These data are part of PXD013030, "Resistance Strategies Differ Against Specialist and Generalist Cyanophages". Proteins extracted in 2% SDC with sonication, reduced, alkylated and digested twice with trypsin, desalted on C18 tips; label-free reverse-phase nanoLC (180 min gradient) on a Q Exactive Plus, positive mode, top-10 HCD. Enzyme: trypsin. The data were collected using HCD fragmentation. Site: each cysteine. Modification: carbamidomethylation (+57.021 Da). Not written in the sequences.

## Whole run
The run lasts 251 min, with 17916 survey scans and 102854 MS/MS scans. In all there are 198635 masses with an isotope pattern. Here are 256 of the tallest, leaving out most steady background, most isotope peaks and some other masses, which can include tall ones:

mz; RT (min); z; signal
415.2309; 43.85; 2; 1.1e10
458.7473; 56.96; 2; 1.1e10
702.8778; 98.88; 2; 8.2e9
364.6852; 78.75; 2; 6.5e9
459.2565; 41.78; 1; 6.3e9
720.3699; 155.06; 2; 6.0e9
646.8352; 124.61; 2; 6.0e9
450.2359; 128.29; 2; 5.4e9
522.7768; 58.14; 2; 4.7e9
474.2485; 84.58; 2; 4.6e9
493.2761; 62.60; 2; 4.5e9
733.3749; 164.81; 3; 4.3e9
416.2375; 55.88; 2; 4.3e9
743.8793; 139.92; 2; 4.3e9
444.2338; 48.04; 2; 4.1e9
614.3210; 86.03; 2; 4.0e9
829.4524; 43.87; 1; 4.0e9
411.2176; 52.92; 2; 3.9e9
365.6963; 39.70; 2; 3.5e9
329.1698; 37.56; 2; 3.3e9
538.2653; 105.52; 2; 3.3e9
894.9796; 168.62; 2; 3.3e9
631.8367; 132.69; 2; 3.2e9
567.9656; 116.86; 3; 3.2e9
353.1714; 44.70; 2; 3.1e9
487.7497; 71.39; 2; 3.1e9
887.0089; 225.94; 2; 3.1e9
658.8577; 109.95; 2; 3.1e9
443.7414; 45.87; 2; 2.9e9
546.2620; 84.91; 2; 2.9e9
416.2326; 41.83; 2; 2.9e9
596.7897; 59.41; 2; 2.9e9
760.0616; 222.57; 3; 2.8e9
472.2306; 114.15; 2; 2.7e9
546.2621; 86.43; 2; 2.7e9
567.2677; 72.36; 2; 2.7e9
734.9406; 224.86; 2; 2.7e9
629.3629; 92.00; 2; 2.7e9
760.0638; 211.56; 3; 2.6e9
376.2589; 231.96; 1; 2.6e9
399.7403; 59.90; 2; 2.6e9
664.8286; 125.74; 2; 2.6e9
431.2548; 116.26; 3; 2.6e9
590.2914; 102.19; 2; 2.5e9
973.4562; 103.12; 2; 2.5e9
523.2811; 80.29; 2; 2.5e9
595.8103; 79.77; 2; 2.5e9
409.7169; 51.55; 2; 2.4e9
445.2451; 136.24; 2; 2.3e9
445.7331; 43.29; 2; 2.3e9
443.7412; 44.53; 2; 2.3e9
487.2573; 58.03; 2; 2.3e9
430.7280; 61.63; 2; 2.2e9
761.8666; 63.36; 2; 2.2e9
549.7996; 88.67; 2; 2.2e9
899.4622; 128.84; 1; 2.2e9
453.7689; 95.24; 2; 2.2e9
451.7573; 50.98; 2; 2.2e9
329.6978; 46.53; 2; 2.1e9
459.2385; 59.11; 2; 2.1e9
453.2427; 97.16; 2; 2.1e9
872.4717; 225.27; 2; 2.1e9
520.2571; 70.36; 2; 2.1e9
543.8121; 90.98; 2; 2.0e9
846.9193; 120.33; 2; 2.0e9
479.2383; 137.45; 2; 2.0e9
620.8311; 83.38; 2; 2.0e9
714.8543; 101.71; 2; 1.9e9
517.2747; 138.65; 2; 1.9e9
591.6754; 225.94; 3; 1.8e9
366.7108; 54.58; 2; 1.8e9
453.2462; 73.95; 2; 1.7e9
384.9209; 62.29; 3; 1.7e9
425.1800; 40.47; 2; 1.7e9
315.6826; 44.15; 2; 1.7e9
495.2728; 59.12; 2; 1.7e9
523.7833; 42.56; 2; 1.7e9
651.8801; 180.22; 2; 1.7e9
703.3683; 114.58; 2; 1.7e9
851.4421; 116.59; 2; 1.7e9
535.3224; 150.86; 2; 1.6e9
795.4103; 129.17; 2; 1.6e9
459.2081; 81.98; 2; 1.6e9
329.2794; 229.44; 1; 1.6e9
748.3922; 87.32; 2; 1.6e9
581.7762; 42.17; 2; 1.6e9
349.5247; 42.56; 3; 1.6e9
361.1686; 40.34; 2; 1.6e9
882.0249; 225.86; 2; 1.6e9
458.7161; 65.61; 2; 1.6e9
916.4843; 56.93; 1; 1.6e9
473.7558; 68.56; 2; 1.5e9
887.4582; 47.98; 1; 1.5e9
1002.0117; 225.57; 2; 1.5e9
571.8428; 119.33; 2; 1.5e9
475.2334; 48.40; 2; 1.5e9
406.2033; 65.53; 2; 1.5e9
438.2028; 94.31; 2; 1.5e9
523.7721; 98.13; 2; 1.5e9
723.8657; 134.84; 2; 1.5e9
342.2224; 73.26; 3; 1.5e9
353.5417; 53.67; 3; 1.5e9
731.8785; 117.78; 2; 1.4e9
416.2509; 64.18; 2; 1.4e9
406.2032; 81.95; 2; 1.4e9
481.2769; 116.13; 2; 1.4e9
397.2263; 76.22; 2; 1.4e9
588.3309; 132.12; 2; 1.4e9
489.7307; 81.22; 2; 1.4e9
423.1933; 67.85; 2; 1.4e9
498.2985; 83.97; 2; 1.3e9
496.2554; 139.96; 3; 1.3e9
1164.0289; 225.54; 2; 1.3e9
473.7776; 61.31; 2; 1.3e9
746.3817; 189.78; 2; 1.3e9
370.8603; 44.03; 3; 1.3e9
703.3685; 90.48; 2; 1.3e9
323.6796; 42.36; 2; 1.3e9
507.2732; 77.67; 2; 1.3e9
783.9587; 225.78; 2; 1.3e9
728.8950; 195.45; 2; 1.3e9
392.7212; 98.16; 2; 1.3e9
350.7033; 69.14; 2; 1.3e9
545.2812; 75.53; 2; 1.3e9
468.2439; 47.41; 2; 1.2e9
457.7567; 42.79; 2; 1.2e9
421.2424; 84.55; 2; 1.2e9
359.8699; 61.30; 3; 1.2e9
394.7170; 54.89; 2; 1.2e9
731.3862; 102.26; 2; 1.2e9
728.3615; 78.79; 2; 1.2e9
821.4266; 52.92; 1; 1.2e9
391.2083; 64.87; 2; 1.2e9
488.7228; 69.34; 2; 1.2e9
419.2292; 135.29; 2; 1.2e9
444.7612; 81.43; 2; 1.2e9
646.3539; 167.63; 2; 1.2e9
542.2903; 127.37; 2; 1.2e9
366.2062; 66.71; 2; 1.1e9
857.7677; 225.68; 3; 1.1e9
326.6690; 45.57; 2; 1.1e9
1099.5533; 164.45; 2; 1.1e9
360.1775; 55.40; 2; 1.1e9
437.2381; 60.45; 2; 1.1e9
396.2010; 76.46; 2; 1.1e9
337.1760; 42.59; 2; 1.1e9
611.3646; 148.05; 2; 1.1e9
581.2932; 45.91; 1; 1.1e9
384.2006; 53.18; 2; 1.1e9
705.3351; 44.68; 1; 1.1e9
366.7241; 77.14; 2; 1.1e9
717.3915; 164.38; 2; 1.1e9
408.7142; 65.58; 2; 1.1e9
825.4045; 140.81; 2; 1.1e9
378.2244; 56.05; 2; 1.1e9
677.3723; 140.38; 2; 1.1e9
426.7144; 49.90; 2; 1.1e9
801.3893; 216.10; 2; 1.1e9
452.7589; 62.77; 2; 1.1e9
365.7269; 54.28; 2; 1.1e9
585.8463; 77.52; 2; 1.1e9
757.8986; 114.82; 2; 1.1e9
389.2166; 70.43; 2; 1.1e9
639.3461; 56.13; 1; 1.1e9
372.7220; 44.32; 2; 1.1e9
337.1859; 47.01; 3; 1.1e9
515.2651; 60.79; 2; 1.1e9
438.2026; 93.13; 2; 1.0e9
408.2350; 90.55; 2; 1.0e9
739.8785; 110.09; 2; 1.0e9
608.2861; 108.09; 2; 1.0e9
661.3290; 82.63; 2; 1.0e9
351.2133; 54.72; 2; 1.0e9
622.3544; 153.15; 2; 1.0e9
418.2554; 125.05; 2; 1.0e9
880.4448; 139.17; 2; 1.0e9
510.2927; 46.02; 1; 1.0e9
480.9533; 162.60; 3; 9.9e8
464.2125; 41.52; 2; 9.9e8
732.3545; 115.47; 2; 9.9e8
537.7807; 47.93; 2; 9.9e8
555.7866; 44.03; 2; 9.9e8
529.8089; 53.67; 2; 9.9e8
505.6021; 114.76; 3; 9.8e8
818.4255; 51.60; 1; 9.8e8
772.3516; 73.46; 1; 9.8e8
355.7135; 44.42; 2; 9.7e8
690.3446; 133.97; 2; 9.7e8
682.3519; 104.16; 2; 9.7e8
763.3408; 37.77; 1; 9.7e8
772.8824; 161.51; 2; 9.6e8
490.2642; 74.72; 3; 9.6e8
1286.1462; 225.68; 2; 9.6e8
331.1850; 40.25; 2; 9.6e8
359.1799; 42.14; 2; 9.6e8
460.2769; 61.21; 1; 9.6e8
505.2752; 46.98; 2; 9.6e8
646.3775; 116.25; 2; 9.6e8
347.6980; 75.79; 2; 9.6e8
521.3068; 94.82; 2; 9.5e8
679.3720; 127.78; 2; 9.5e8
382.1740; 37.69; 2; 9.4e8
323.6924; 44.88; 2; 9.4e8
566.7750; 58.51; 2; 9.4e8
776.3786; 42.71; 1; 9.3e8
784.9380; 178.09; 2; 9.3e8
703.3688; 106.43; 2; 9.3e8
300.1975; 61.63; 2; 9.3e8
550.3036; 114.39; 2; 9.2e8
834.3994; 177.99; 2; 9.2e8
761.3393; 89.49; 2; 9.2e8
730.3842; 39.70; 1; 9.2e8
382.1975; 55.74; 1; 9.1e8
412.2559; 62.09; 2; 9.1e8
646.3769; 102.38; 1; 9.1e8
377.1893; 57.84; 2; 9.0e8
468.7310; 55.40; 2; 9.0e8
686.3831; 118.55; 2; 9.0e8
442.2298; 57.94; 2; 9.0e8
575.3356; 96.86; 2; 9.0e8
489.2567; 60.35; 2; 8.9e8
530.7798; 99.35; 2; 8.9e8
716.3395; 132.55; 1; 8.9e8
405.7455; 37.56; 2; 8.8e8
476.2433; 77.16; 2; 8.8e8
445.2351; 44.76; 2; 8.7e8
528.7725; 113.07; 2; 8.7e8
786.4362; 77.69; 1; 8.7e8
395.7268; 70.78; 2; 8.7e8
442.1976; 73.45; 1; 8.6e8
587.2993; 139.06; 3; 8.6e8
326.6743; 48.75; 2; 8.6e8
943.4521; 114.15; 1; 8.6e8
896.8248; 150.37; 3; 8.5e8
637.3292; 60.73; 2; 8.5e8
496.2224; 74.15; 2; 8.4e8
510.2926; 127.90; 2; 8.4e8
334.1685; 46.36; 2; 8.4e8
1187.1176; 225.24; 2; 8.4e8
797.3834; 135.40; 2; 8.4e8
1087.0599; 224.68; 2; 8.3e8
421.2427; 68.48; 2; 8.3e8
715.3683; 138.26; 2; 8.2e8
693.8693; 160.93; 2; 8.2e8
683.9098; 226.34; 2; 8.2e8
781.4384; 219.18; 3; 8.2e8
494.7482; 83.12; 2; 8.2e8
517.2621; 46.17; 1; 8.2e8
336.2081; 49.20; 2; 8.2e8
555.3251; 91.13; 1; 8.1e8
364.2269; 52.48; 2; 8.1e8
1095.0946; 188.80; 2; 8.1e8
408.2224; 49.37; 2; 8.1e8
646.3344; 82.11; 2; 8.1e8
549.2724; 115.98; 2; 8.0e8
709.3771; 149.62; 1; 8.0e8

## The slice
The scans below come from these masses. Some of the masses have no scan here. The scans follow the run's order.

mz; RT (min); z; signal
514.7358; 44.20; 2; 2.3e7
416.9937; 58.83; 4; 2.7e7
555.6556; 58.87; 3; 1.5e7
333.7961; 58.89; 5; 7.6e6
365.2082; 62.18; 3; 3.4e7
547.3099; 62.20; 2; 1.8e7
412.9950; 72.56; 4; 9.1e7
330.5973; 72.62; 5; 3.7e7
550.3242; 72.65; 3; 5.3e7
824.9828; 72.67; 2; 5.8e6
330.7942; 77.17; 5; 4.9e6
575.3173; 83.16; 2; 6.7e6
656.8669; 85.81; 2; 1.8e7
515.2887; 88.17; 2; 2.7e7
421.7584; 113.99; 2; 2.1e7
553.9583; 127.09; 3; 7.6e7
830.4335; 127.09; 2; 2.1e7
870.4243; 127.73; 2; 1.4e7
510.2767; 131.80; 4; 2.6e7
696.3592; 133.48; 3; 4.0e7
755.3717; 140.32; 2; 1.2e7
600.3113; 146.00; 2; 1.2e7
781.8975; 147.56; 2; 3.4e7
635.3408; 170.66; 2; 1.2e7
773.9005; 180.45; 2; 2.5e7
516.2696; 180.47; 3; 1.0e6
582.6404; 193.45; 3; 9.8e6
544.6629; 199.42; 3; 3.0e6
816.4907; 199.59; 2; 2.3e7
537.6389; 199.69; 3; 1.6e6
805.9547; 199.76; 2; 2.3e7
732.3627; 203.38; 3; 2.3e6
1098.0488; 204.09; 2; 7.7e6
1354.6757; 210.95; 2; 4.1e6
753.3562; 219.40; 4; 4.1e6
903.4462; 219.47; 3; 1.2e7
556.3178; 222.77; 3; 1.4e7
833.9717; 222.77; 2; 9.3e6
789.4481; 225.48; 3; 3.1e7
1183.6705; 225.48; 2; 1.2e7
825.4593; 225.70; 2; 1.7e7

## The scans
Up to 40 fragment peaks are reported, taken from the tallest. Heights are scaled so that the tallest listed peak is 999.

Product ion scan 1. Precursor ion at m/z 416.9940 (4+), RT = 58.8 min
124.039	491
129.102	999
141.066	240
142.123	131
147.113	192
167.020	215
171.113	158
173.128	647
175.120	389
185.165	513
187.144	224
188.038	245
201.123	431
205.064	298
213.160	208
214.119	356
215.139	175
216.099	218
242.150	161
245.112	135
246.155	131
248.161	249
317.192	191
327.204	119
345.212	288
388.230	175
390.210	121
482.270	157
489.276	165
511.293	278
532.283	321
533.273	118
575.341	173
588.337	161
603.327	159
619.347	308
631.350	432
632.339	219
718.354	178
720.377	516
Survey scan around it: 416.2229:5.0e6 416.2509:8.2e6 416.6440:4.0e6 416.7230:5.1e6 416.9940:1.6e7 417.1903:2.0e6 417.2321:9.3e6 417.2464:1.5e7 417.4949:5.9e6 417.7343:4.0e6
What it could be:
1) GM(ox)VLVKPNSIKPHTK, probability 0.85
Fragment matches: 147.113 y1; 248.161 y2; 482.270 y4; 511.293 y9²⁺; 575.341 y10²⁺; 205.064 b2; 129.102 y1-H2O; 141.066 b2-CH4SO

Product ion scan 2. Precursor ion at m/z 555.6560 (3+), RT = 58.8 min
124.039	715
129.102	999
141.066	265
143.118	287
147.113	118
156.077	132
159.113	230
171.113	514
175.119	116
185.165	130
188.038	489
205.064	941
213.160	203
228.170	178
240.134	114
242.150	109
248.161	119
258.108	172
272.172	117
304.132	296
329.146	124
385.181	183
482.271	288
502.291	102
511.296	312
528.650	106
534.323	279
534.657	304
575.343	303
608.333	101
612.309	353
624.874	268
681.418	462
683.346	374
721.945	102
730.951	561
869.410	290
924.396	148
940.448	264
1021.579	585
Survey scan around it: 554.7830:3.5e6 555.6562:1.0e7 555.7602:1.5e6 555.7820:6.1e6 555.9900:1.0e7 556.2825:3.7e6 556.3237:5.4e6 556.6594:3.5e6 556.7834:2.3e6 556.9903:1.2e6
Same neutral mass as scan 1, at another charge and at about the same time. Recurring here: scan 1's b2, y1, y2, y4, y9²⁺ and y10²⁺.
What it could be:
1) GM(ox)VLVKPNSIKPHTK, probability 0.99
Fragment matches: 147.113 y1; 248.161 y2; 482.271 y4; 1021.579 y9; 511.296 y9²⁺; 575.343 y10²⁺; 624.874 y11²⁺; 681.418 y12²⁺; 730.951 y13²⁺; 205.064 b2; 304.132 b3; 129.102 y1-H2O; 502.291 y9-H2O²⁺; 721.945 y13-H2O²⁺; 141.066 b2-CH4SO; 240.134 b3-CH4SO; 534.323 p-CH4SO³⁺; 534.657 p-CH4SO³⁺+i

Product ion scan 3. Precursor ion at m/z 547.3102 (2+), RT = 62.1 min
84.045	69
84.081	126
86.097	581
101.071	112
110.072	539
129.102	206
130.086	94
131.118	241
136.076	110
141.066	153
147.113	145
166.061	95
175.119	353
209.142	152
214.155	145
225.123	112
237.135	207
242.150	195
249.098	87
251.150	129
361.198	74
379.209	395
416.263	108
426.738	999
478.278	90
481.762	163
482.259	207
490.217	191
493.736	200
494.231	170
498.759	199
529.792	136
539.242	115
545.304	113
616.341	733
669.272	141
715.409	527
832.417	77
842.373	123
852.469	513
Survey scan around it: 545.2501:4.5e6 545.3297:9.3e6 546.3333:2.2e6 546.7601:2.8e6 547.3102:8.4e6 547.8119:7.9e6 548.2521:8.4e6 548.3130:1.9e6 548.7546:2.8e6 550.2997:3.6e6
What it could be:
1) LQHVAELQR, probability 0.99
Fragment matches: 175.119 y1; 416.263 y3; 545.304 y4; 616.341 y5; 715.409 y6; 852.469 y7; 426.738 y7²⁺; 242.150 b2; 379.209 b3; 478.278 b4; 481.762 y8-H2O²⁺; 482.259 y8-NH3²⁺; 225.123 b2-NH3; 361.198 b3-H2O; 214.155 a2; 209.142 int(HV-CO); 237.135 int(HV); 84.045 immonium E-H2O; 86.097 immonium L/I; 101.071 immonium Q; 110.072 immonium H

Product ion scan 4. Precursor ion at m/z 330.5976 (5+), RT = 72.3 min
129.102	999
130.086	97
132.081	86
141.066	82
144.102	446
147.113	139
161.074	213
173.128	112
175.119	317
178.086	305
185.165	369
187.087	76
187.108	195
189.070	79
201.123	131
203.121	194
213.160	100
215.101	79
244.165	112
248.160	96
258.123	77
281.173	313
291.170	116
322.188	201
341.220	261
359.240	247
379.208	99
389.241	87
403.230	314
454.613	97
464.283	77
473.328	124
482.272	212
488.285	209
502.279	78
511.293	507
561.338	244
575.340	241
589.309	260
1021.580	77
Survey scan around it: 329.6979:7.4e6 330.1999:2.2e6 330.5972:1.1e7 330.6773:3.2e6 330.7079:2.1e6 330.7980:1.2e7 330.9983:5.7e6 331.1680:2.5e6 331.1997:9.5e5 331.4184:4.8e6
Compared with scan 2, this peptide measures about 15.99 Da lighter. Shared peaks include scan 2's y1, y2, y4, y9, y9²⁺ and y10²⁺. Shifted by that mass: that scan's b2 to 189.070.
What it could be:
1) GMVLVKPNSIKPHTK, probability 0.99
Fragment matches: 147.113 y1; 248.160 y2; 482.272 y4; 1021.580 y9; 511.293 y9²⁺; 575.340 y10²⁺; 454.613 y12³⁺; 189.070 b2; 129.102 y1-H2O; 130.086 y1-NH3; 161.074 a2

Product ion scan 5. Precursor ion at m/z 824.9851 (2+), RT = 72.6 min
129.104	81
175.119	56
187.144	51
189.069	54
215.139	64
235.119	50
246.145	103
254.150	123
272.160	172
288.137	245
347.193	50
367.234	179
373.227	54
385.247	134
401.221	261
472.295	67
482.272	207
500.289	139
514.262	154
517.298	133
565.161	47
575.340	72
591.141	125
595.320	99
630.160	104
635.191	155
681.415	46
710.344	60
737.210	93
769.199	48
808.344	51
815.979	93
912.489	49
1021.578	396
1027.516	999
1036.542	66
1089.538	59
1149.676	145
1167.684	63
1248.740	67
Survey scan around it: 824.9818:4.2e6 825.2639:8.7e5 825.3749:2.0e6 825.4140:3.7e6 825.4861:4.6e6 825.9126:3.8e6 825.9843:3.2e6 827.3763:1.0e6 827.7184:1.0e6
The same neutral mass as scan 4, in a different charge state and at about the same time. The peaks in common include scan 4's b2, y4, y9 and y10²⁺.
What it could be:
1) GMVLVKPNSIKPHTK, probability 0.90
Fragment matches: 482.272 y4; 1021.578 y9; 1149.676 y10; 575.340 y10²⁺; 1248.740 y11; 681.415 y12²⁺; 189.069 b2; 288.137 b3; 401.221 b4; 500.289 b5; 1167.684 b11; 373.227 a4; 472.295 a5; 815.979 p-H2O²⁺

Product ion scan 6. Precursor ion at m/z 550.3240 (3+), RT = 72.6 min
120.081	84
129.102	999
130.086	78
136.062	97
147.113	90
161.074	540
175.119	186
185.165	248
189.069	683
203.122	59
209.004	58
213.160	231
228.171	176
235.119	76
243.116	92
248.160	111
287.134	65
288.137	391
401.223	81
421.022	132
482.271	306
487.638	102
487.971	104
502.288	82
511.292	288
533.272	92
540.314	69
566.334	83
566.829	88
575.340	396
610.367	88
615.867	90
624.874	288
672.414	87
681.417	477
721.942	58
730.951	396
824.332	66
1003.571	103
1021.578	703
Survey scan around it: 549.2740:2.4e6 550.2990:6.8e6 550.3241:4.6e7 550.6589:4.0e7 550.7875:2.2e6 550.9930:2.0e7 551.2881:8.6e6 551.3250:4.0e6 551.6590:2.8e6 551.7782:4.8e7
The same neutral mass as scan 4, in a different charge state and at about the same time. Shared peaks include that scan's b2, y1, y2, y4, y9, y9²⁺ and y10²⁺.
What it could be:
1) GMVLVKPNSIKPHTK, probability 0.99
Fragment matches: 147.113 y1; 248.160 y2; 482.271 y4; 610.367 y5; 1021.578 y9; 511.292 y9²⁺; 575.340 y10²⁺; 624.874 y11²⁺; 681.417 y12²⁺; 730.951 y13²⁺; 487.638 y13³⁺; 189.069 b2; 288.137 b3; 401.223 b4; 129.102 y1-H2O; 130.086 y1-NH3; 1003.571 y9-H2O; 502.288 y9-H2O²⁺; 566.334 y10-H2O²⁺; 566.829 y10-NH3²⁺; 615.867 y11-H2O²⁺; 672.414 y12-H2O²⁺; 721.942 y13-H2O²⁺; 161.074 a2; 185.165 int(VL-CO); 213.160 int(VL); 228.171 int(VK); 235.119 int(PH); 540.314 int(PNSIK); 487.971 y13³⁺+i

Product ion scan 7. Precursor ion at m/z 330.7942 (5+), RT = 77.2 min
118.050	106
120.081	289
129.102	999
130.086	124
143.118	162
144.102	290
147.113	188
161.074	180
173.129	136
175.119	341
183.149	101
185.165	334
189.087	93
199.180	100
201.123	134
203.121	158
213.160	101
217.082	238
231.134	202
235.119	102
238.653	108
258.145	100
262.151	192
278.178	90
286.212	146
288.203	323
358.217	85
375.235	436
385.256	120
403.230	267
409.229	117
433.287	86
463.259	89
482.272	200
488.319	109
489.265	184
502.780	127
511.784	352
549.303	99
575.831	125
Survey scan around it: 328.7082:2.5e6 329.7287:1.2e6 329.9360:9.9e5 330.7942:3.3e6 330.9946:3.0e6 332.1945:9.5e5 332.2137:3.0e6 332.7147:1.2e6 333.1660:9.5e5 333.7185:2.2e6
Compared with scan 4, the neutral mass is about 0.98 Da heavier. Recurring here: scan 4's y1 and y4. Shifted by that mass, divided by the ion's charge: scan 4's y9²⁺ to 511.784, y10²⁺ to 575.831.
What it could be:
1) GMVLVKPN(deam)SIKPHTK, probability 0.80
Fragment matches: 147.113 y1; 482.272 y4; 463.259 y8²⁺; 511.784 y9²⁺; 575.831 y10²⁺; 129.102 y1-H2O; 130.086 y1-NH3; 231.134 y2-NH3; 502.780 y9-H2O²⁺; 161.074 a2

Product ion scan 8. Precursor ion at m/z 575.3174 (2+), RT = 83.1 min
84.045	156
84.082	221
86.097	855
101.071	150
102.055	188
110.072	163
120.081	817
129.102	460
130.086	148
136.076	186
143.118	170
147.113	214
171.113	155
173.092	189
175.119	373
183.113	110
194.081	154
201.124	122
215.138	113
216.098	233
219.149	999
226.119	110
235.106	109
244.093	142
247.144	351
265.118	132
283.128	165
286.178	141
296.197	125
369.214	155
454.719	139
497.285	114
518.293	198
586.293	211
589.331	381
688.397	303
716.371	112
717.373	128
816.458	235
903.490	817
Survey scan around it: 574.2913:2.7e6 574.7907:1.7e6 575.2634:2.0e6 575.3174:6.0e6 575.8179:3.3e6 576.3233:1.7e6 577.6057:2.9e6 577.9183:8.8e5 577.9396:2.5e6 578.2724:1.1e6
What it could be:
1) VFSGAVAAGGSVK, probability 0.99
Fragment matches: 147.113 y1; 518.293 y6; 589.331 y7; 688.397 y8; 816.458 y10; 903.490 y11; 247.144 b2; 129.102 y1-H2O; 130.086 y1-NH3; 219.149 a2; 143.118 int(AV-CO); 171.113 int(AV); 216.098 int(SGA); 235.106 int(FS); 84.082 immonium K-NH3; 120.081 immonium F

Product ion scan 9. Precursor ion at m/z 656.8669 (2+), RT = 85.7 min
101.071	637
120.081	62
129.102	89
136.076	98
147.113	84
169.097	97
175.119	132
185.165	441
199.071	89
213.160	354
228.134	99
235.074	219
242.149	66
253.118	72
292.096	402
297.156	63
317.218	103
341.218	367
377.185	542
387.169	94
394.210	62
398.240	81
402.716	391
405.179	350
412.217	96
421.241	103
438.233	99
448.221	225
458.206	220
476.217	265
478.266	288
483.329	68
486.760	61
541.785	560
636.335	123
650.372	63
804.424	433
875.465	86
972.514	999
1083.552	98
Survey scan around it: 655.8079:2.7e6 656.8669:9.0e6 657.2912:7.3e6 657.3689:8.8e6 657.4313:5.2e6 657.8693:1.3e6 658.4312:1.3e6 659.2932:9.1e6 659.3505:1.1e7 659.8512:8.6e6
What it could be:
1) LVQPAPAGTPAYK, probability 0.99
Fragment matches: 147.113 y1; 478.266 y4; 636.335 y6; 804.424 y8; 402.716 y8²⁺; 875.465 y9; 438.233 y9²⁺; 972.514 y10; 486.760 y10²⁺; 213.160 b2; 341.218 b3; 129.102 y1-H2O; 1083.552 y11-NH3; 541.785 y11-H2O²⁺; 421.241 b4-NH3; 185.165 a2; 169.097 int(PA); 228.134 int(VQ); 297.156 int(QPA); 394.210 int(QPAP); 101.071 immonium Q; 136.076 immonium Y

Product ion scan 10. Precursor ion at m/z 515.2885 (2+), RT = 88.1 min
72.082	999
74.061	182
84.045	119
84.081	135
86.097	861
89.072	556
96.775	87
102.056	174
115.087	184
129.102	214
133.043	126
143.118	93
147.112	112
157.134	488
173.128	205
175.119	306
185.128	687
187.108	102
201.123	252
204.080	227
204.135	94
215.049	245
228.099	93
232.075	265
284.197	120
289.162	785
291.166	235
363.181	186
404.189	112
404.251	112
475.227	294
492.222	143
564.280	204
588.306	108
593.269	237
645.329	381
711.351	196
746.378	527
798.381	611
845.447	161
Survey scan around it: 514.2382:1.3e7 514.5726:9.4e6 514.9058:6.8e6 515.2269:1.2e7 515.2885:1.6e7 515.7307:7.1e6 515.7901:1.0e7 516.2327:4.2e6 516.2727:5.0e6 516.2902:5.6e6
What it could be:
1) ALVTGIAN(deam)NR, probability 0.95
Fragment matches: 175.119 y1; 289.162 y2; 404.189 y3; 475.227 y4; 588.306 y5; 645.329 y6; 746.378 y7; 845.447 y8; 185.128 b2; 284.197 b3; 157.134 a2; 173.128 int(VT-CO); 201.123 int(VT); 72.082 immonium V; 74.061 immonium T; 86.097 immonium L/I

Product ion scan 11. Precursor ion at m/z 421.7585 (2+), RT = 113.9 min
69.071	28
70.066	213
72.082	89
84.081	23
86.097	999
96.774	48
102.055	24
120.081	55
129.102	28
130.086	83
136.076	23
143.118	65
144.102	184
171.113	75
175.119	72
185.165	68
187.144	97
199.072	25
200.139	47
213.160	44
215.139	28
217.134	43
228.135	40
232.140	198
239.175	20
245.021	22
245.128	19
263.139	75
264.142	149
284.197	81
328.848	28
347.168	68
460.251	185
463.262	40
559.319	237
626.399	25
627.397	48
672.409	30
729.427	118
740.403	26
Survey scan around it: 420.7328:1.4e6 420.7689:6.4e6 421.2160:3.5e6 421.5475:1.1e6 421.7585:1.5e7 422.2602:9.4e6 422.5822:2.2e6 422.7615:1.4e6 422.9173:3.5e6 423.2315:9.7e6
What it could be:
1) LGIVLDGR, probability 0.99
Fragment matches: 175.119 y1; 232.140 y2; 347.168 y3; 460.251 y4; 559.319 y5; 672.409 y6; 729.427 y7; 171.113 b2; 284.197 b3; 143.118 a2; 185.165 int(IV-CO); 213.160 int(IV); 72.082 immonium V; 86.097 immonium L/I

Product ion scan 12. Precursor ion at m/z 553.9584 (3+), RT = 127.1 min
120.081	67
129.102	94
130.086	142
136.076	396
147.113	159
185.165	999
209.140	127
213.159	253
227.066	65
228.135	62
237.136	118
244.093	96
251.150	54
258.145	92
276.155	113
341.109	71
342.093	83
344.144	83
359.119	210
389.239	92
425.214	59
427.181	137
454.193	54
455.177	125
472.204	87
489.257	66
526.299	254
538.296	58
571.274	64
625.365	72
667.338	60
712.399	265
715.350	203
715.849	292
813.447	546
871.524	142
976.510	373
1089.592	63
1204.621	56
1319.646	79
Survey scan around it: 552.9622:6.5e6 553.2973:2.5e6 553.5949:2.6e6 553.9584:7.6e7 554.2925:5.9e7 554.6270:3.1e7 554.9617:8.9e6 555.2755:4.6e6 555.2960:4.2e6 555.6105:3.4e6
What it could be:
1) LVQDDLYTSVHIEK, probability 0.99
Fragment matches: 147.113 y1; 276.155 y2; 389.239 y3; 526.299 y4; 625.365 y5; 712.399 y6; 813.447 y7; 976.510 y8; 1089.592 y9; 1204.621 y10; 1319.646 y11; 213.159 b2; 571.274 b5; 129.102 y1-H2O; 130.086 y1-NH3; 258.145 y2-H2O; 715.350 y12-H2O²⁺; 715.849 y12-NH3²⁺; 185.165 a2; 209.140 int(VH-CO); 228.135 int(VQ); 237.136 int(VH); 244.093 int(QD); 251.150 int(HI); 344.144 int(DDL); 359.119 int(QDD); 425.214 int(TSVH); 472.204 int(QDDL); 136.076 immonium Y

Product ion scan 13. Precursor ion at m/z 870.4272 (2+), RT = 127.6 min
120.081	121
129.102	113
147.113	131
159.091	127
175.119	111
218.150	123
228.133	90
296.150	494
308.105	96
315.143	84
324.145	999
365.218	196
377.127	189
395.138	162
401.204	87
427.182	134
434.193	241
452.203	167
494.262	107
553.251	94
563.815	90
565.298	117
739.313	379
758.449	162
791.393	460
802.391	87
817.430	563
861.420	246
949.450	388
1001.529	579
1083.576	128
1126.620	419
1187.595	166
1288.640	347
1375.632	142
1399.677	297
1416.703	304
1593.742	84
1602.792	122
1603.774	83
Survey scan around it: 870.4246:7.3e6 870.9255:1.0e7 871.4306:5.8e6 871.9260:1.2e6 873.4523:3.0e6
What it could be: no peptide assigned

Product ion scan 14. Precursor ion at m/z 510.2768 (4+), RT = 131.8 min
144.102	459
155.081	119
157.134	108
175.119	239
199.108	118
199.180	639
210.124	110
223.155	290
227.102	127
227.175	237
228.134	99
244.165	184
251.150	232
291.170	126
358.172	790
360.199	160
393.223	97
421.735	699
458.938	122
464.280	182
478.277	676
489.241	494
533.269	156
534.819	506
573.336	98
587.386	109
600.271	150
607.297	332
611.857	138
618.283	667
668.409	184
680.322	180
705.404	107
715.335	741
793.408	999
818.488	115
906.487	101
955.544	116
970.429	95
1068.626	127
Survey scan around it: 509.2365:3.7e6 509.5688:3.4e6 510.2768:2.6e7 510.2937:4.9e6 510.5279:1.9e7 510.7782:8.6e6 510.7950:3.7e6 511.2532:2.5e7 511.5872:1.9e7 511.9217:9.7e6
What it could be: no confident match

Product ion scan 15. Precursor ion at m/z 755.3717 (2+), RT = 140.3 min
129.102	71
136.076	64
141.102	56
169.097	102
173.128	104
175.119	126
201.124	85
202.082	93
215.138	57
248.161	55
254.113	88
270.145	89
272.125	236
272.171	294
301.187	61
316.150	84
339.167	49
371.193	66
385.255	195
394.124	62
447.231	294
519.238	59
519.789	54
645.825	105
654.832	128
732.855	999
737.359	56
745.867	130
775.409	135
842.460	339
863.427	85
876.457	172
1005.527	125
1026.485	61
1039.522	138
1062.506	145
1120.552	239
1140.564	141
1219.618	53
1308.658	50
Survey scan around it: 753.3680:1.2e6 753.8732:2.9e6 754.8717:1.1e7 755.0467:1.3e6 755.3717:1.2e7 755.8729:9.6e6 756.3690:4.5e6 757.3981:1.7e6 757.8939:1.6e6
What it could be:
1) SNPATYTGAFDPIR, probability 0.99
Fragment matches: 175.119 y1; 385.255 y3; 775.409 y7; 876.457 y8; 1039.522 y9; 1140.564 y10; 1308.658 y12; 654.832 y12²⁺; 202.082 b2; 645.825 y12-H2O²⁺; 270.145 int(PAT); 136.076 immonium Y

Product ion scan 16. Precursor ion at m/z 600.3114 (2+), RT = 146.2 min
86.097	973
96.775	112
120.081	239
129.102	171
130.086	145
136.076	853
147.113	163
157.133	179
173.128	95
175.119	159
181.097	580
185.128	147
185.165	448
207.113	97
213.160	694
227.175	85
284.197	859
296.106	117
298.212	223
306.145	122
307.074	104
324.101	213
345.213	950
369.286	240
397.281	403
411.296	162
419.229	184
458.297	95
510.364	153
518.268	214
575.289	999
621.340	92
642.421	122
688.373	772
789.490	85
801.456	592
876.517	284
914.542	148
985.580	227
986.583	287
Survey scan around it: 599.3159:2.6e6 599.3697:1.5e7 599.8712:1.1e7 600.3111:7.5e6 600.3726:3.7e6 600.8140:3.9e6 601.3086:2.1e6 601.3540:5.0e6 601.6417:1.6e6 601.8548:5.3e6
What it could be:
1) YCSFALIPTK, probability 0.99
Fragment matches: 147.113 y1; 345.213 y3; 458.297 y4; 642.421 y6; 789.490 y7; 876.517 y8; 324.101 b2; 129.102 y1-H2O; 130.086 y1-NH3; 296.106 a2; 298.212 int(ALI); 306.145 int(SFA); 419.229 int(SFAL); 86.097 immonium L/I; 120.081 immonium F; 136.076 immonium Y

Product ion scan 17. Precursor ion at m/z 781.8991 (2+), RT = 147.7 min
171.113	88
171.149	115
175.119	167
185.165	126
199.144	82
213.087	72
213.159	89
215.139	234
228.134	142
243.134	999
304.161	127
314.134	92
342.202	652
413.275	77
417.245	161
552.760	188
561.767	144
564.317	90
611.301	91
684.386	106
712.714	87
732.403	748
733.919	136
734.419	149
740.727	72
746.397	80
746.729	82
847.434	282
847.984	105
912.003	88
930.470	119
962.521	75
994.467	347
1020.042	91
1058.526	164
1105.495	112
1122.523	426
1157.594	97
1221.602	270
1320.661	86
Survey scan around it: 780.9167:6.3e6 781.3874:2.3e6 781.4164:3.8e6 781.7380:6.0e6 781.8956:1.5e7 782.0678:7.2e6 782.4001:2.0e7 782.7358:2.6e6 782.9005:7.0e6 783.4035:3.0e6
What it could be:
1) LQ(deam)VVQM(ox)DPAFLER, probability 0.98
Fragment matches: 175.119 y1; 304.161 y2; 417.245 y3; 564.317 y4; 732.403 y6; 847.434 y7; 994.467 y8; 1122.523 y9; 561.767 y9²⁺; 1221.602 y10; 611.301 y10²⁺; 1320.661 y11; 243.134 b2; 342.202 b3; 930.470 y8-CH4SO; 1058.526 y9-CH4SO; 1105.495 y9-NH3; 552.760 y9-H2O²⁺; 1157.594 y10-CH4SO; 215.139 a2; 171.149 int(VV-CO); 199.144 int(VV); 213.087 int(DP); 228.134 int(VQ)

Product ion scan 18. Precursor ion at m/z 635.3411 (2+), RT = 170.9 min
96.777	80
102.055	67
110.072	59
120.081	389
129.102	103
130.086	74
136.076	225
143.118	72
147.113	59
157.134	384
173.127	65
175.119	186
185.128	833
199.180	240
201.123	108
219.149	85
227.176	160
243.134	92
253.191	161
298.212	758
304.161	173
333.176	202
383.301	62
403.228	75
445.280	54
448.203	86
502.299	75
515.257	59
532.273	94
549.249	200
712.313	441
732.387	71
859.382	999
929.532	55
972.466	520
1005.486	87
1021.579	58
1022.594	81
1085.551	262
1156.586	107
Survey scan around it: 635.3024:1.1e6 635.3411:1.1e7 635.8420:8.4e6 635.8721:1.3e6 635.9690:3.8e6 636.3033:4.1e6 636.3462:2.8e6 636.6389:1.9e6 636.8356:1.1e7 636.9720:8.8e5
What it could be:
1) LALLFYTDGEK, probability 0.75
2) IALLFYTDGEK, probability 0.20
Fragment matches under the best match: 147.113 y1; 333.176 y3; 448.203 y4; 549.249 y5; 712.313 y6; 859.382 y7; 972.466 y8; 1085.551 y9; 1156.586 y10; 185.128 b2; 298.212 b3; 129.102 y1-H2O; 130.086 y1-NH3; 157.134 a2; 199.180 int(LL-CO); 227.176 int(LL); 445.280 int(ALLF); 102.055 immonium E; 120.081 immonium F; 136.076 immonium Y

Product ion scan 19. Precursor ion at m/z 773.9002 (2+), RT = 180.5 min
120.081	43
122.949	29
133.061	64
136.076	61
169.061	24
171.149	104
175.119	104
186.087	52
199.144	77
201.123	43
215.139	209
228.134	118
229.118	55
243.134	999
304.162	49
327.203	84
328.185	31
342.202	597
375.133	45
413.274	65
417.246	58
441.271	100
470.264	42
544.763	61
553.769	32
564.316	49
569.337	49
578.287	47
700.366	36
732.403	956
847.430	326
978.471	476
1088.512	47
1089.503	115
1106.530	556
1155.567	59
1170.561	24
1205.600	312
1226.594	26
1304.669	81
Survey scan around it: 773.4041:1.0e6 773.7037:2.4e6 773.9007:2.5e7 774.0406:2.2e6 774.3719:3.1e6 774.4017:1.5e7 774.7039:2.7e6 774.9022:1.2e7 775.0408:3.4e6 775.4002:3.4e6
Relative to scan 17, this peptide measures about 16.00 Da lighter. Shared peaks include scan 17's b2, b3, y1, y2, y3, y4, y6 and y7. Moved by the same mass, divided by the ion's charge: scan 17's y8 to 978.471, y9 to 1106.530, y9²⁺ to 553.769, y10 to 1205.600, y11 to 1304.669.
What it could be:
1) LQ(deam)VVQMDPAFLER, probability 0.98
Fragment matches: 175.119 y1; 304.162 y2; 417.246 y3; 564.316 y4; 732.403 y6; 847.430 y7; 978.471 y8; 1106.530 y9; 553.769 y9²⁺; 1205.600 y10; 1304.669 y11; 243.134 b2; 342.202 b3; 441.271 b4; 700.366 b6; 1088.512 y9-H2O; 1089.503 y9-NH3; 544.763 y9-H2O²⁺; 215.139 a2; 413.274 a4; 171.149 int(VV-CO); 199.144 int(VV); 201.123 int(Q(deam)V-CO); 228.134 int(VQ); 229.118 int(Q(deam)V); 327.203 int(VVQ); 328.185 int(Q(deam)VV); 375.133 int(QMD); 120.081 immonium F

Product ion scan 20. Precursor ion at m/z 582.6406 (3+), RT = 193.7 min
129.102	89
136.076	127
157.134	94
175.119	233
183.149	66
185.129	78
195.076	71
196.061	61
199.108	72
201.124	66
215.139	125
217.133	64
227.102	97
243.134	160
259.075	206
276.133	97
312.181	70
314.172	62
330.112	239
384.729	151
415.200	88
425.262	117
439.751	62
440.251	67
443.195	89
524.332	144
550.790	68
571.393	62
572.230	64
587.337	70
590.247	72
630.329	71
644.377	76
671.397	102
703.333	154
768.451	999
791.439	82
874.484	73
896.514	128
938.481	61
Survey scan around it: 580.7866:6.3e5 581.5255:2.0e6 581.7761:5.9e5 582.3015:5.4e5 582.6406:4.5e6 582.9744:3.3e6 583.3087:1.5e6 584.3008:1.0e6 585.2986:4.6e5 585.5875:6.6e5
What it could be:
1) EM(ox)AIELFQPFVIHR, probability 0.99
Fragment matches: 175.119 y1; 312.181 y2; 425.262 y3; 524.332 y4; 671.397 y5; 768.451 y6; 384.729 y6²⁺; 896.514 y7; 590.247 b5; 703.333 b6; 440.251 y7-NH3²⁺; 259.075 b2-H2O; 330.112 b3-H2O; 443.195 b4-H2O; 157.134 int(AI-CO); 185.129 int(AI); 215.139 int(IE-CO); 243.134 int(IE); 276.133 int(FQ); 314.172 int(AIE)

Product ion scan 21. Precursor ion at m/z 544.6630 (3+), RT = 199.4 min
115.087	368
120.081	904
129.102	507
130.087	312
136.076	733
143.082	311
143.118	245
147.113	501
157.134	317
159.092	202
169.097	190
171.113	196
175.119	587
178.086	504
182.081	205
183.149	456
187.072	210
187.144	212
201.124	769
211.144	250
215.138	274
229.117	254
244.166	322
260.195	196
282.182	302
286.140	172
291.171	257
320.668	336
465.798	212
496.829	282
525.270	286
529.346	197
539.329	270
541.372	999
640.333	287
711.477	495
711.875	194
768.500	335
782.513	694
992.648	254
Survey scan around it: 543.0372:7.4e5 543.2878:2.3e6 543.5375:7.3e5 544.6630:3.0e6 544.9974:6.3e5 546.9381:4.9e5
What it could be:
1) AAGETLPPLAGIPLAIK, probability 0.90
Fragment matches: 147.113 y1; 260.195 y2; 541.372 y5; 711.477 y7; 782.513 y8; 992.648 y10; 496.829 y10²⁺; 143.082 b2; 640.333 b7; 129.102 y1-H2O; 130.087 y1-NH3; 525.270 b6-H2O; 115.087 a2; 282.182 int(PLA)

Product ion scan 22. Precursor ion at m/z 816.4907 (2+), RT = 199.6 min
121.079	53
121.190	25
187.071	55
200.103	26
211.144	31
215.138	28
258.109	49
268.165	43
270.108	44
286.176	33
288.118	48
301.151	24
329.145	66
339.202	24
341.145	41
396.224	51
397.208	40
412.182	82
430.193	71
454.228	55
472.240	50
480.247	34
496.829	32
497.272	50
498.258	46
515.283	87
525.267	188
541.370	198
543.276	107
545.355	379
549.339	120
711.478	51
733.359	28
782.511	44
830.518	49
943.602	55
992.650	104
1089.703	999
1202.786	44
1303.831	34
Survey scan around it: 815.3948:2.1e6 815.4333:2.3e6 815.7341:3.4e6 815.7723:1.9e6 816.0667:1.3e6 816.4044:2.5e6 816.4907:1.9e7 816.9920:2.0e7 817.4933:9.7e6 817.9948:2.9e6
Same neutral mass as scan 21, in a different charge state and at about the same time. The peaks in common include that scan's y5, y7, y8, y10 and y10²⁺.
What it could be:
1) AAGETLPPLAGIPLAIK, probability 0.99
Fragment matches: 541.370 y5; 711.478 y7; 782.511 y8; 992.650 y10; 496.829 y10²⁺; 1089.703 y11; 545.355 y11²⁺; 1202.786 y12; 1303.831 y13; 200.103 b3; 329.145 b4; 430.193 b5; 543.276 b6; 412.182 b5-H2O; 525.267 b6-H2O; 301.151 a4; 515.283 a6; 187.071 int(GE); 211.144 int(LP); 215.138 int(TL); 258.109 int(AGE); 268.165 int(GIP); 270.108 int(GET-H2O); 288.118 int(GET); 339.202 int(PLAG); 549.339 int(PPLAGI)

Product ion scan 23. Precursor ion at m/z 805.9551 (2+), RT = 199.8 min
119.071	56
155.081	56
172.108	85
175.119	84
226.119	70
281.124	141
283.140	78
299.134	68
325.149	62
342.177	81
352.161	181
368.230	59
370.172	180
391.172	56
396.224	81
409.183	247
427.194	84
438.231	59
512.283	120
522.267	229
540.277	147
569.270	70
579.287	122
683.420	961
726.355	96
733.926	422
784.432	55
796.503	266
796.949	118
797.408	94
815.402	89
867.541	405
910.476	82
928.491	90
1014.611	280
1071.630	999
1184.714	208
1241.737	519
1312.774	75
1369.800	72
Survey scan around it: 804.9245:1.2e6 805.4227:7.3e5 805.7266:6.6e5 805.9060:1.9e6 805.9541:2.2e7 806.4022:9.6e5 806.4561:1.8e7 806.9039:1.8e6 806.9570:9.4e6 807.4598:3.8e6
What it could be:
1) SGPGAGLGFAIPINLAR, probability 0.99
Fragment matches: 175.119 y1; 683.420 y6; 796.503 y7; 867.541 y8; 1014.611 y9; 1071.630 y10; 1184.714 y11; 1241.737 y12; 1312.774 y13; 1369.800 y14; 733.926 y15²⁺; 299.134 b4; 370.172 b5; 427.194 b6; 540.277 b7; 815.402 b10; 928.491 b11; 281.124 b4-H2O; 352.161 b5-H2O; 409.183 b6-H2O; 522.267 b7-H2O; 579.287 b8-H2O; 726.355 b9-H2O; 910.476 b11-H2O; 342.177 a5; 512.283 a7; 796.949 p-H2O²⁺; 155.081 int(GP); 226.119 int(PGA); 283.140 int(GPGA); 396.224 int(PGAGL)

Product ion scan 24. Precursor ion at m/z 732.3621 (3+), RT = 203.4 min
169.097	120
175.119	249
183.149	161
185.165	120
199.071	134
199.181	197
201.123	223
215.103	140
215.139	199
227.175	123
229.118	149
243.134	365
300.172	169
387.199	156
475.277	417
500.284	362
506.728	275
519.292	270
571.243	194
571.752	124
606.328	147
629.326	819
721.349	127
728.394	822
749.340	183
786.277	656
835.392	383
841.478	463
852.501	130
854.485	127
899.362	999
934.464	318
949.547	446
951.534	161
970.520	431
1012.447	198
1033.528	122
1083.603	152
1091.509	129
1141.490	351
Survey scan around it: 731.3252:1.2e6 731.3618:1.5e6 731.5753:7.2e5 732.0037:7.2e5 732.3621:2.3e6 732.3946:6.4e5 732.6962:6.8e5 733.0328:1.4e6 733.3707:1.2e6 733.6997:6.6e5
What it could be:
1) VDEPTLQMTFVVNDSPFAGK, probability 0.90
Fragment matches: 519.292 y5; 606.328 y6; 721.349 y7; 835.392 y8; 934.464 y9; 1033.528 y10; 215.103 b2

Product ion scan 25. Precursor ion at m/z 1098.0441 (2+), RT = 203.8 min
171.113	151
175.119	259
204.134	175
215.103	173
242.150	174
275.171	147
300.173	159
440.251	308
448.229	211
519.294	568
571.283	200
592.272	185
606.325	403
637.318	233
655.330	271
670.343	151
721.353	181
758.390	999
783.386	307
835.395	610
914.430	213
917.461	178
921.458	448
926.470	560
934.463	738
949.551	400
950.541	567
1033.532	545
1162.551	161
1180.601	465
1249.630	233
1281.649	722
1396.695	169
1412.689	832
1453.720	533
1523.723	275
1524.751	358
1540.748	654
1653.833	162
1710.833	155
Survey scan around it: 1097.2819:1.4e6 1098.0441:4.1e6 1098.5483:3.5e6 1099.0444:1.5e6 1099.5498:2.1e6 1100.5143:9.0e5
The same neutral mass as scan 24, at another charge and at about the same time. The peaks in common include scan 24's b2, y5, y6, y7, y8, y9 and y10.
What it could be:
1) VDEPTLQMTFVVNDSPFAGK, probability 0.99
Fragment matches: 204.134 y2; 275.171 y3; 519.294 y5; 606.325 y6; 721.353 y7; 835.395 y8; 934.463 y9; 1033.532 y10; 1180.601 y11; 1281.649 y12; 1412.689 y13; 1540.748 y14; 1653.833 y15; 926.470 y17²⁺; 215.103 b2; 655.330 b6; 783.386 b7; 914.430 b8; 1162.551 b10; 1523.723 y14-NH3; 917.461 y17-H2O²⁺; 637.318 b6-H2O; 242.150 int(LQ); 440.251 int(PTLQ)

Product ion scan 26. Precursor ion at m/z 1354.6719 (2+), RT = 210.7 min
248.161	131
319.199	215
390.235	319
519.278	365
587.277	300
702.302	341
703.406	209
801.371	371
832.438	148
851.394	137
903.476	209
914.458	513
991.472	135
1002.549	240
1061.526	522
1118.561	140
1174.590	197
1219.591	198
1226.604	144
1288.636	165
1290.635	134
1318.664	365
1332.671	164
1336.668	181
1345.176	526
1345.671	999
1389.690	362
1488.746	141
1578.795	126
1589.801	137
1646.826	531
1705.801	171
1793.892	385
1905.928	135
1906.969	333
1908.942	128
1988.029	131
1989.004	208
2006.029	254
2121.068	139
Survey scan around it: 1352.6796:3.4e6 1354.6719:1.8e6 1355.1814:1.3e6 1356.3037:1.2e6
What it could be:
1) KQTGGDDVLFGTVTNGDVAEAIEAATK isolated at M+1, probability 0.99
Fragment matches: 248.161 y2; 319.199 y3; 390.235 y4; 519.278 y5; 703.406 y7; 832.438 y8; 903.476 y9; 1002.549 y10; 1174.590 y12; 1288.636 y13; 1389.690 y14; 1488.746 y15; 1589.801 y16; 1646.826 y17; 1793.892 y18; 1906.969 y19; 2006.029 y20; 2121.068 y21; 587.277 b6; 702.302 b7; 801.371 b8; 914.458 b9; 1061.526 b10; 1118.561 b11; 1219.591 b12; 1318.664 b13; 1705.801 b17; 1988.029 y20-H2O; 1989.004 y20-NH3; 1345.176 p-H2O²⁺; 1345.671 p-NH3²⁺

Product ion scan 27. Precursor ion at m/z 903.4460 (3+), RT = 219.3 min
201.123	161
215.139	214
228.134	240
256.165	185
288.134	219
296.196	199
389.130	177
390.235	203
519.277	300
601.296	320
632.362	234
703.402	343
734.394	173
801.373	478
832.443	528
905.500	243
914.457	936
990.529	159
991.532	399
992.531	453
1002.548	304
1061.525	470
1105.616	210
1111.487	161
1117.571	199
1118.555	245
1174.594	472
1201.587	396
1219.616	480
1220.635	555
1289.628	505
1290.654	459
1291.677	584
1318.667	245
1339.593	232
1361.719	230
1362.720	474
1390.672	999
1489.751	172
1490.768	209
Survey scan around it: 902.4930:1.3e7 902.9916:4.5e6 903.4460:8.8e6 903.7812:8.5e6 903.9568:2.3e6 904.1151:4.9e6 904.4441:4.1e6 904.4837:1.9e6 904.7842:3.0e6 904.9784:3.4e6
What it could be:
1) KQTGGDDVLFGTVTN(deam)GDVAEAIEAATK, probability 0.99
Fragment matches: 390.235 y4; 519.277 y5; 632.362 y6; 703.402 y7; 832.443 y8; 1002.548 y10; 1117.571 y11; 1174.594 y12; 1289.628 y13; 1390.672 y14; 1489.751 y15; 801.373 b8; 914.457 b9; 1061.525 b10; 1118.555 b11; 1318.667 b13; 1201.587 b12-H2O; 601.296 b12-H2O²⁺; 201.123 int(TV); 389.130 int(TN(deam)GD)

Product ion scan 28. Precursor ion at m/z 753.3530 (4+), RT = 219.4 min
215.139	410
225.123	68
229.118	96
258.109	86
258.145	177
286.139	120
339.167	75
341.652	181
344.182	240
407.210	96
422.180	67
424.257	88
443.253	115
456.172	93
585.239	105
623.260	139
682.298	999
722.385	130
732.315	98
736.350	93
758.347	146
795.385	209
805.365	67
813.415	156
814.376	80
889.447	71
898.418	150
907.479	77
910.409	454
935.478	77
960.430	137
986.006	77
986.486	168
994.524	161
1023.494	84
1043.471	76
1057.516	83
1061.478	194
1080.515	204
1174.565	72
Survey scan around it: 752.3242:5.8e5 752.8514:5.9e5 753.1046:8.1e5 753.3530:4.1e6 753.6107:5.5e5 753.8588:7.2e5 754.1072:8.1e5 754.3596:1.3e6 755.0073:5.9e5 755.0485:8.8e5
What it could be:
1) TIEVPDDQYILDAAEEQGIDLPYSCR, probability 0.99
Fragment matches: 422.180 y3; 682.298 y5; 341.652 y5²⁺; 795.385 y6; 910.409 y7; 1023.494 y8; 1080.515 y9; 215.139 b2; 344.182 b3; 443.253 b4; 898.418 b8; 1061.478 b9; 1174.565 b10; 1043.471 b9-H2O; 229.118 int(EV); 258.109 int(EQ); 286.139 int(GID); 456.172 int(PDDQ); 732.315 int(PDDQYI)

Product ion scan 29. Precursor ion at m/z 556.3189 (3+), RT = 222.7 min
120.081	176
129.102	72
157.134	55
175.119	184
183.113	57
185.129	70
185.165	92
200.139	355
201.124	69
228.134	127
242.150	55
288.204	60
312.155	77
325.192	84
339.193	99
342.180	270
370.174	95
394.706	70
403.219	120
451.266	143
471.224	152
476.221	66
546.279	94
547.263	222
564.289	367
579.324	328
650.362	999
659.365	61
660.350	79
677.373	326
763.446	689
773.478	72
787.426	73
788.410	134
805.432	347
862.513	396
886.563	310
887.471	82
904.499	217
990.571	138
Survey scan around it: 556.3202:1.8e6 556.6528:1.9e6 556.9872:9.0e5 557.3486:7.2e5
What it could be:
1) QHLNALQVIAQYLR, probability 0.99
Fragment matches: 175.119 y1; 288.204 y2; 451.266 y3; 579.324 y4; 650.362 y5; 763.446 y6; 862.513 y7; 990.571 y8; 564.289 b5; 677.373 b6; 339.193 b6²⁺; 805.432 b7; 403.219 b7²⁺; 904.499 b8; 476.221 b4-NH3; 546.279 b5-H2O; 547.263 b5-NH3; 659.365 b6-H2O; 660.350 b6-NH3; 787.426 b7-H2O; 788.410 b7-NH3; 394.706 b7-NH3²⁺; 887.471 b8-NH3; 157.134 int(AL-CO); 185.129 int(AL); 200.139 int(LN-CO); 228.134 int(LN); 242.150 int(LQ)

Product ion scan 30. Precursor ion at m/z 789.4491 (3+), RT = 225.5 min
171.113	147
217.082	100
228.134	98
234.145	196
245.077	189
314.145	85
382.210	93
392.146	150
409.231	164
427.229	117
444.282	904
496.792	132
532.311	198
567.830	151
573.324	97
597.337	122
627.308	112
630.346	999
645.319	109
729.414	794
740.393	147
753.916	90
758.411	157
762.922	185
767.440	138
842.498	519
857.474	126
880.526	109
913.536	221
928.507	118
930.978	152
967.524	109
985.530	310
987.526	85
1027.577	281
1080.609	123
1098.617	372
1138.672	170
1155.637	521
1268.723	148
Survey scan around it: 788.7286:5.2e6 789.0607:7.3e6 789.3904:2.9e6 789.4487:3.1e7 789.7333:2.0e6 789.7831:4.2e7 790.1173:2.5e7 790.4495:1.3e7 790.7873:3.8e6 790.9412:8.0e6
What it could be: not identified

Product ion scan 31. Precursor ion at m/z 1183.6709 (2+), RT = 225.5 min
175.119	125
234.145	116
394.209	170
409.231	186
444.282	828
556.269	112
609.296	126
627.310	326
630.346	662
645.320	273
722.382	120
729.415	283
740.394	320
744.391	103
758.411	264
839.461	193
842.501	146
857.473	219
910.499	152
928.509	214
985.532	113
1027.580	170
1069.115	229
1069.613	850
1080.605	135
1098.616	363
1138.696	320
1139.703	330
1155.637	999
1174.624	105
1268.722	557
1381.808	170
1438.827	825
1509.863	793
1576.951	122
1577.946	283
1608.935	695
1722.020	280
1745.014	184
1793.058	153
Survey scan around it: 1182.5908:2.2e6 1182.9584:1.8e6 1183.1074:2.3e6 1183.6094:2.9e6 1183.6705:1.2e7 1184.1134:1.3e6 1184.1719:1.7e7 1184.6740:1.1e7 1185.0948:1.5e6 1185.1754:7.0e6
What it could be: no reliable match

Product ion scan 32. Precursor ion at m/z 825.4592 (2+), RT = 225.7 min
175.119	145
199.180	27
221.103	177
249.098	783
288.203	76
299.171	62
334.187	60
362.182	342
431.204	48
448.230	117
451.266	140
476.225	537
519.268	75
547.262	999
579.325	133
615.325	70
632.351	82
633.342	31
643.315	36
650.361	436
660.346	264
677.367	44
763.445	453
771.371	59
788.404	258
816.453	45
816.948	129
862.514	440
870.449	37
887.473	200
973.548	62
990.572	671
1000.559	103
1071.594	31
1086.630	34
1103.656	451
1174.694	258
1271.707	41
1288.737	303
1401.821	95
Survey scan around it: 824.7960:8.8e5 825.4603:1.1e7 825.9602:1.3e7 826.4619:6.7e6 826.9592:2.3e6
Compared with scan 29, this peptide measures about 17.03 Da lighter. Shared peaks include that scan's y1, y2, y3, y4, y5, y6, y7 and y8. Shifted by that mass: scan 29's b5 to 547.262, b6 to 660.346, b7 to 788.404, b8 to 887.473.
What it could be:
1) (pyro)-QHLNALQVIAQYLR, probability 0.99
Fragment matches: 175.119 y1; 288.203 y2; 451.266 y3; 579.325 y4; 650.361 y5; 763.445 y6; 862.514 y7; 990.572 y8; 1103.656 y9; 1174.694 y10; 1288.737 y11; 1401.821 y12; 249.098 b2; 362.182 b3; 476.225 b4; 547.262 b5; 660.346 b6; 788.404 b7; 887.473 b8; 1000.559 b9; 1071.594 b10; 973.548 y8-NH3; 1086.630 y9-NH3; 1271.707 y11-NH3; 643.315 b6-NH3; 771.371 b7-NH3; 870.449 b8-NH3; 221.103 a2; 334.187 a3; 448.230 a4; 519.268 a5; 632.351 a6; 816.453 p-H2O²⁺; 816.948 p-NH3²⁺; 299.171 int(LNA)

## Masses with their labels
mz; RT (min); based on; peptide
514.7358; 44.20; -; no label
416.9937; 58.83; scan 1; GM(ox)VLVKPNSIKPHTK
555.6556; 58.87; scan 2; GM(ox)VLVKPNSIKPHTK
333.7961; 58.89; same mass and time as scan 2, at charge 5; GM(ox)VLVKPNSIKPHTK
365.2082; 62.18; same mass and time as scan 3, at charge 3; LQHVAELQR
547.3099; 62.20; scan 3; LQHVAELQR
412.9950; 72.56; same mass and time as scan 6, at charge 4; GMVLVKPNSIKPHTK
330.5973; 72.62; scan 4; GMVLVKPNSIKPHTK
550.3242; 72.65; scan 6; GMVLVKPNSIKPHTK
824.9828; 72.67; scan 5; GMVLVKPNSIKPHTK
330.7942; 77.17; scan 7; GMVLVKPN(deam)SIKPHTK (uncertain)
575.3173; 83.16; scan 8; VFSGAVAAGGSVK
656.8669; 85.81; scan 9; LVQPAPAGTPAYK
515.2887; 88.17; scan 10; ALVTGIAN(deam)NR
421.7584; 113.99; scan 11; LGIVLDGR
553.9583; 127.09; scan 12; LVQDDLYTSVHIEK
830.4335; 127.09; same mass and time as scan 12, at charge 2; LVQDDLYTSVHIEK
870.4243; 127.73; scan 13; no label
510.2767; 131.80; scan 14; no label
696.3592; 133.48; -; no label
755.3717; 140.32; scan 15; SNPATYTGAFDPIR
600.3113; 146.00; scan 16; YCSFALIPTK
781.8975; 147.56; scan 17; LQ(deam)VVQM(ox)DPAFLER
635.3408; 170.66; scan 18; LALLFYTDGEK (I or L uncertain)
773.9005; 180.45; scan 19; LQ(deam)VVQMDPAFLER
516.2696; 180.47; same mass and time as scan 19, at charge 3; LQ(deam)VVQMDPAFLER
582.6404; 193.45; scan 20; EM(ox)AIELFQPFVIHR
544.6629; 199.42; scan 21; AAGETLPPLAGIPLAIK
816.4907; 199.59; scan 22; AAGETLPPLAGIPLAIK
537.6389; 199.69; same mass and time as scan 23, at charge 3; SGPGAGLGFAIPINLAR
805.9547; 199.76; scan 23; SGPGAGLGFAIPINLAR
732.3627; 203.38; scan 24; VDEPTLQMTFVVNDSPFAGK
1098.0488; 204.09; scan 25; VDEPTLQMTFVVNDSPFAGK
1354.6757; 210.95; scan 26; KQTGGDDVLFGTVTNGDVAEAIEAATK isolated at M+1
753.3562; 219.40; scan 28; TIEVPDDQYILDAAEEQGIDLPYSCR
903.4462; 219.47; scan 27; KQTGGDDVLFGTVTN(deam)GDVAEAIEAATK
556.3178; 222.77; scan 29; QHLNALQVIAQYLR
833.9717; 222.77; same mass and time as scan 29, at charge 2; QHLNALQVIAQYLR
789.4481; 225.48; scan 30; no label
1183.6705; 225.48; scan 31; no label
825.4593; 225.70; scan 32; (pyro)-QHLNALQVIAQYLR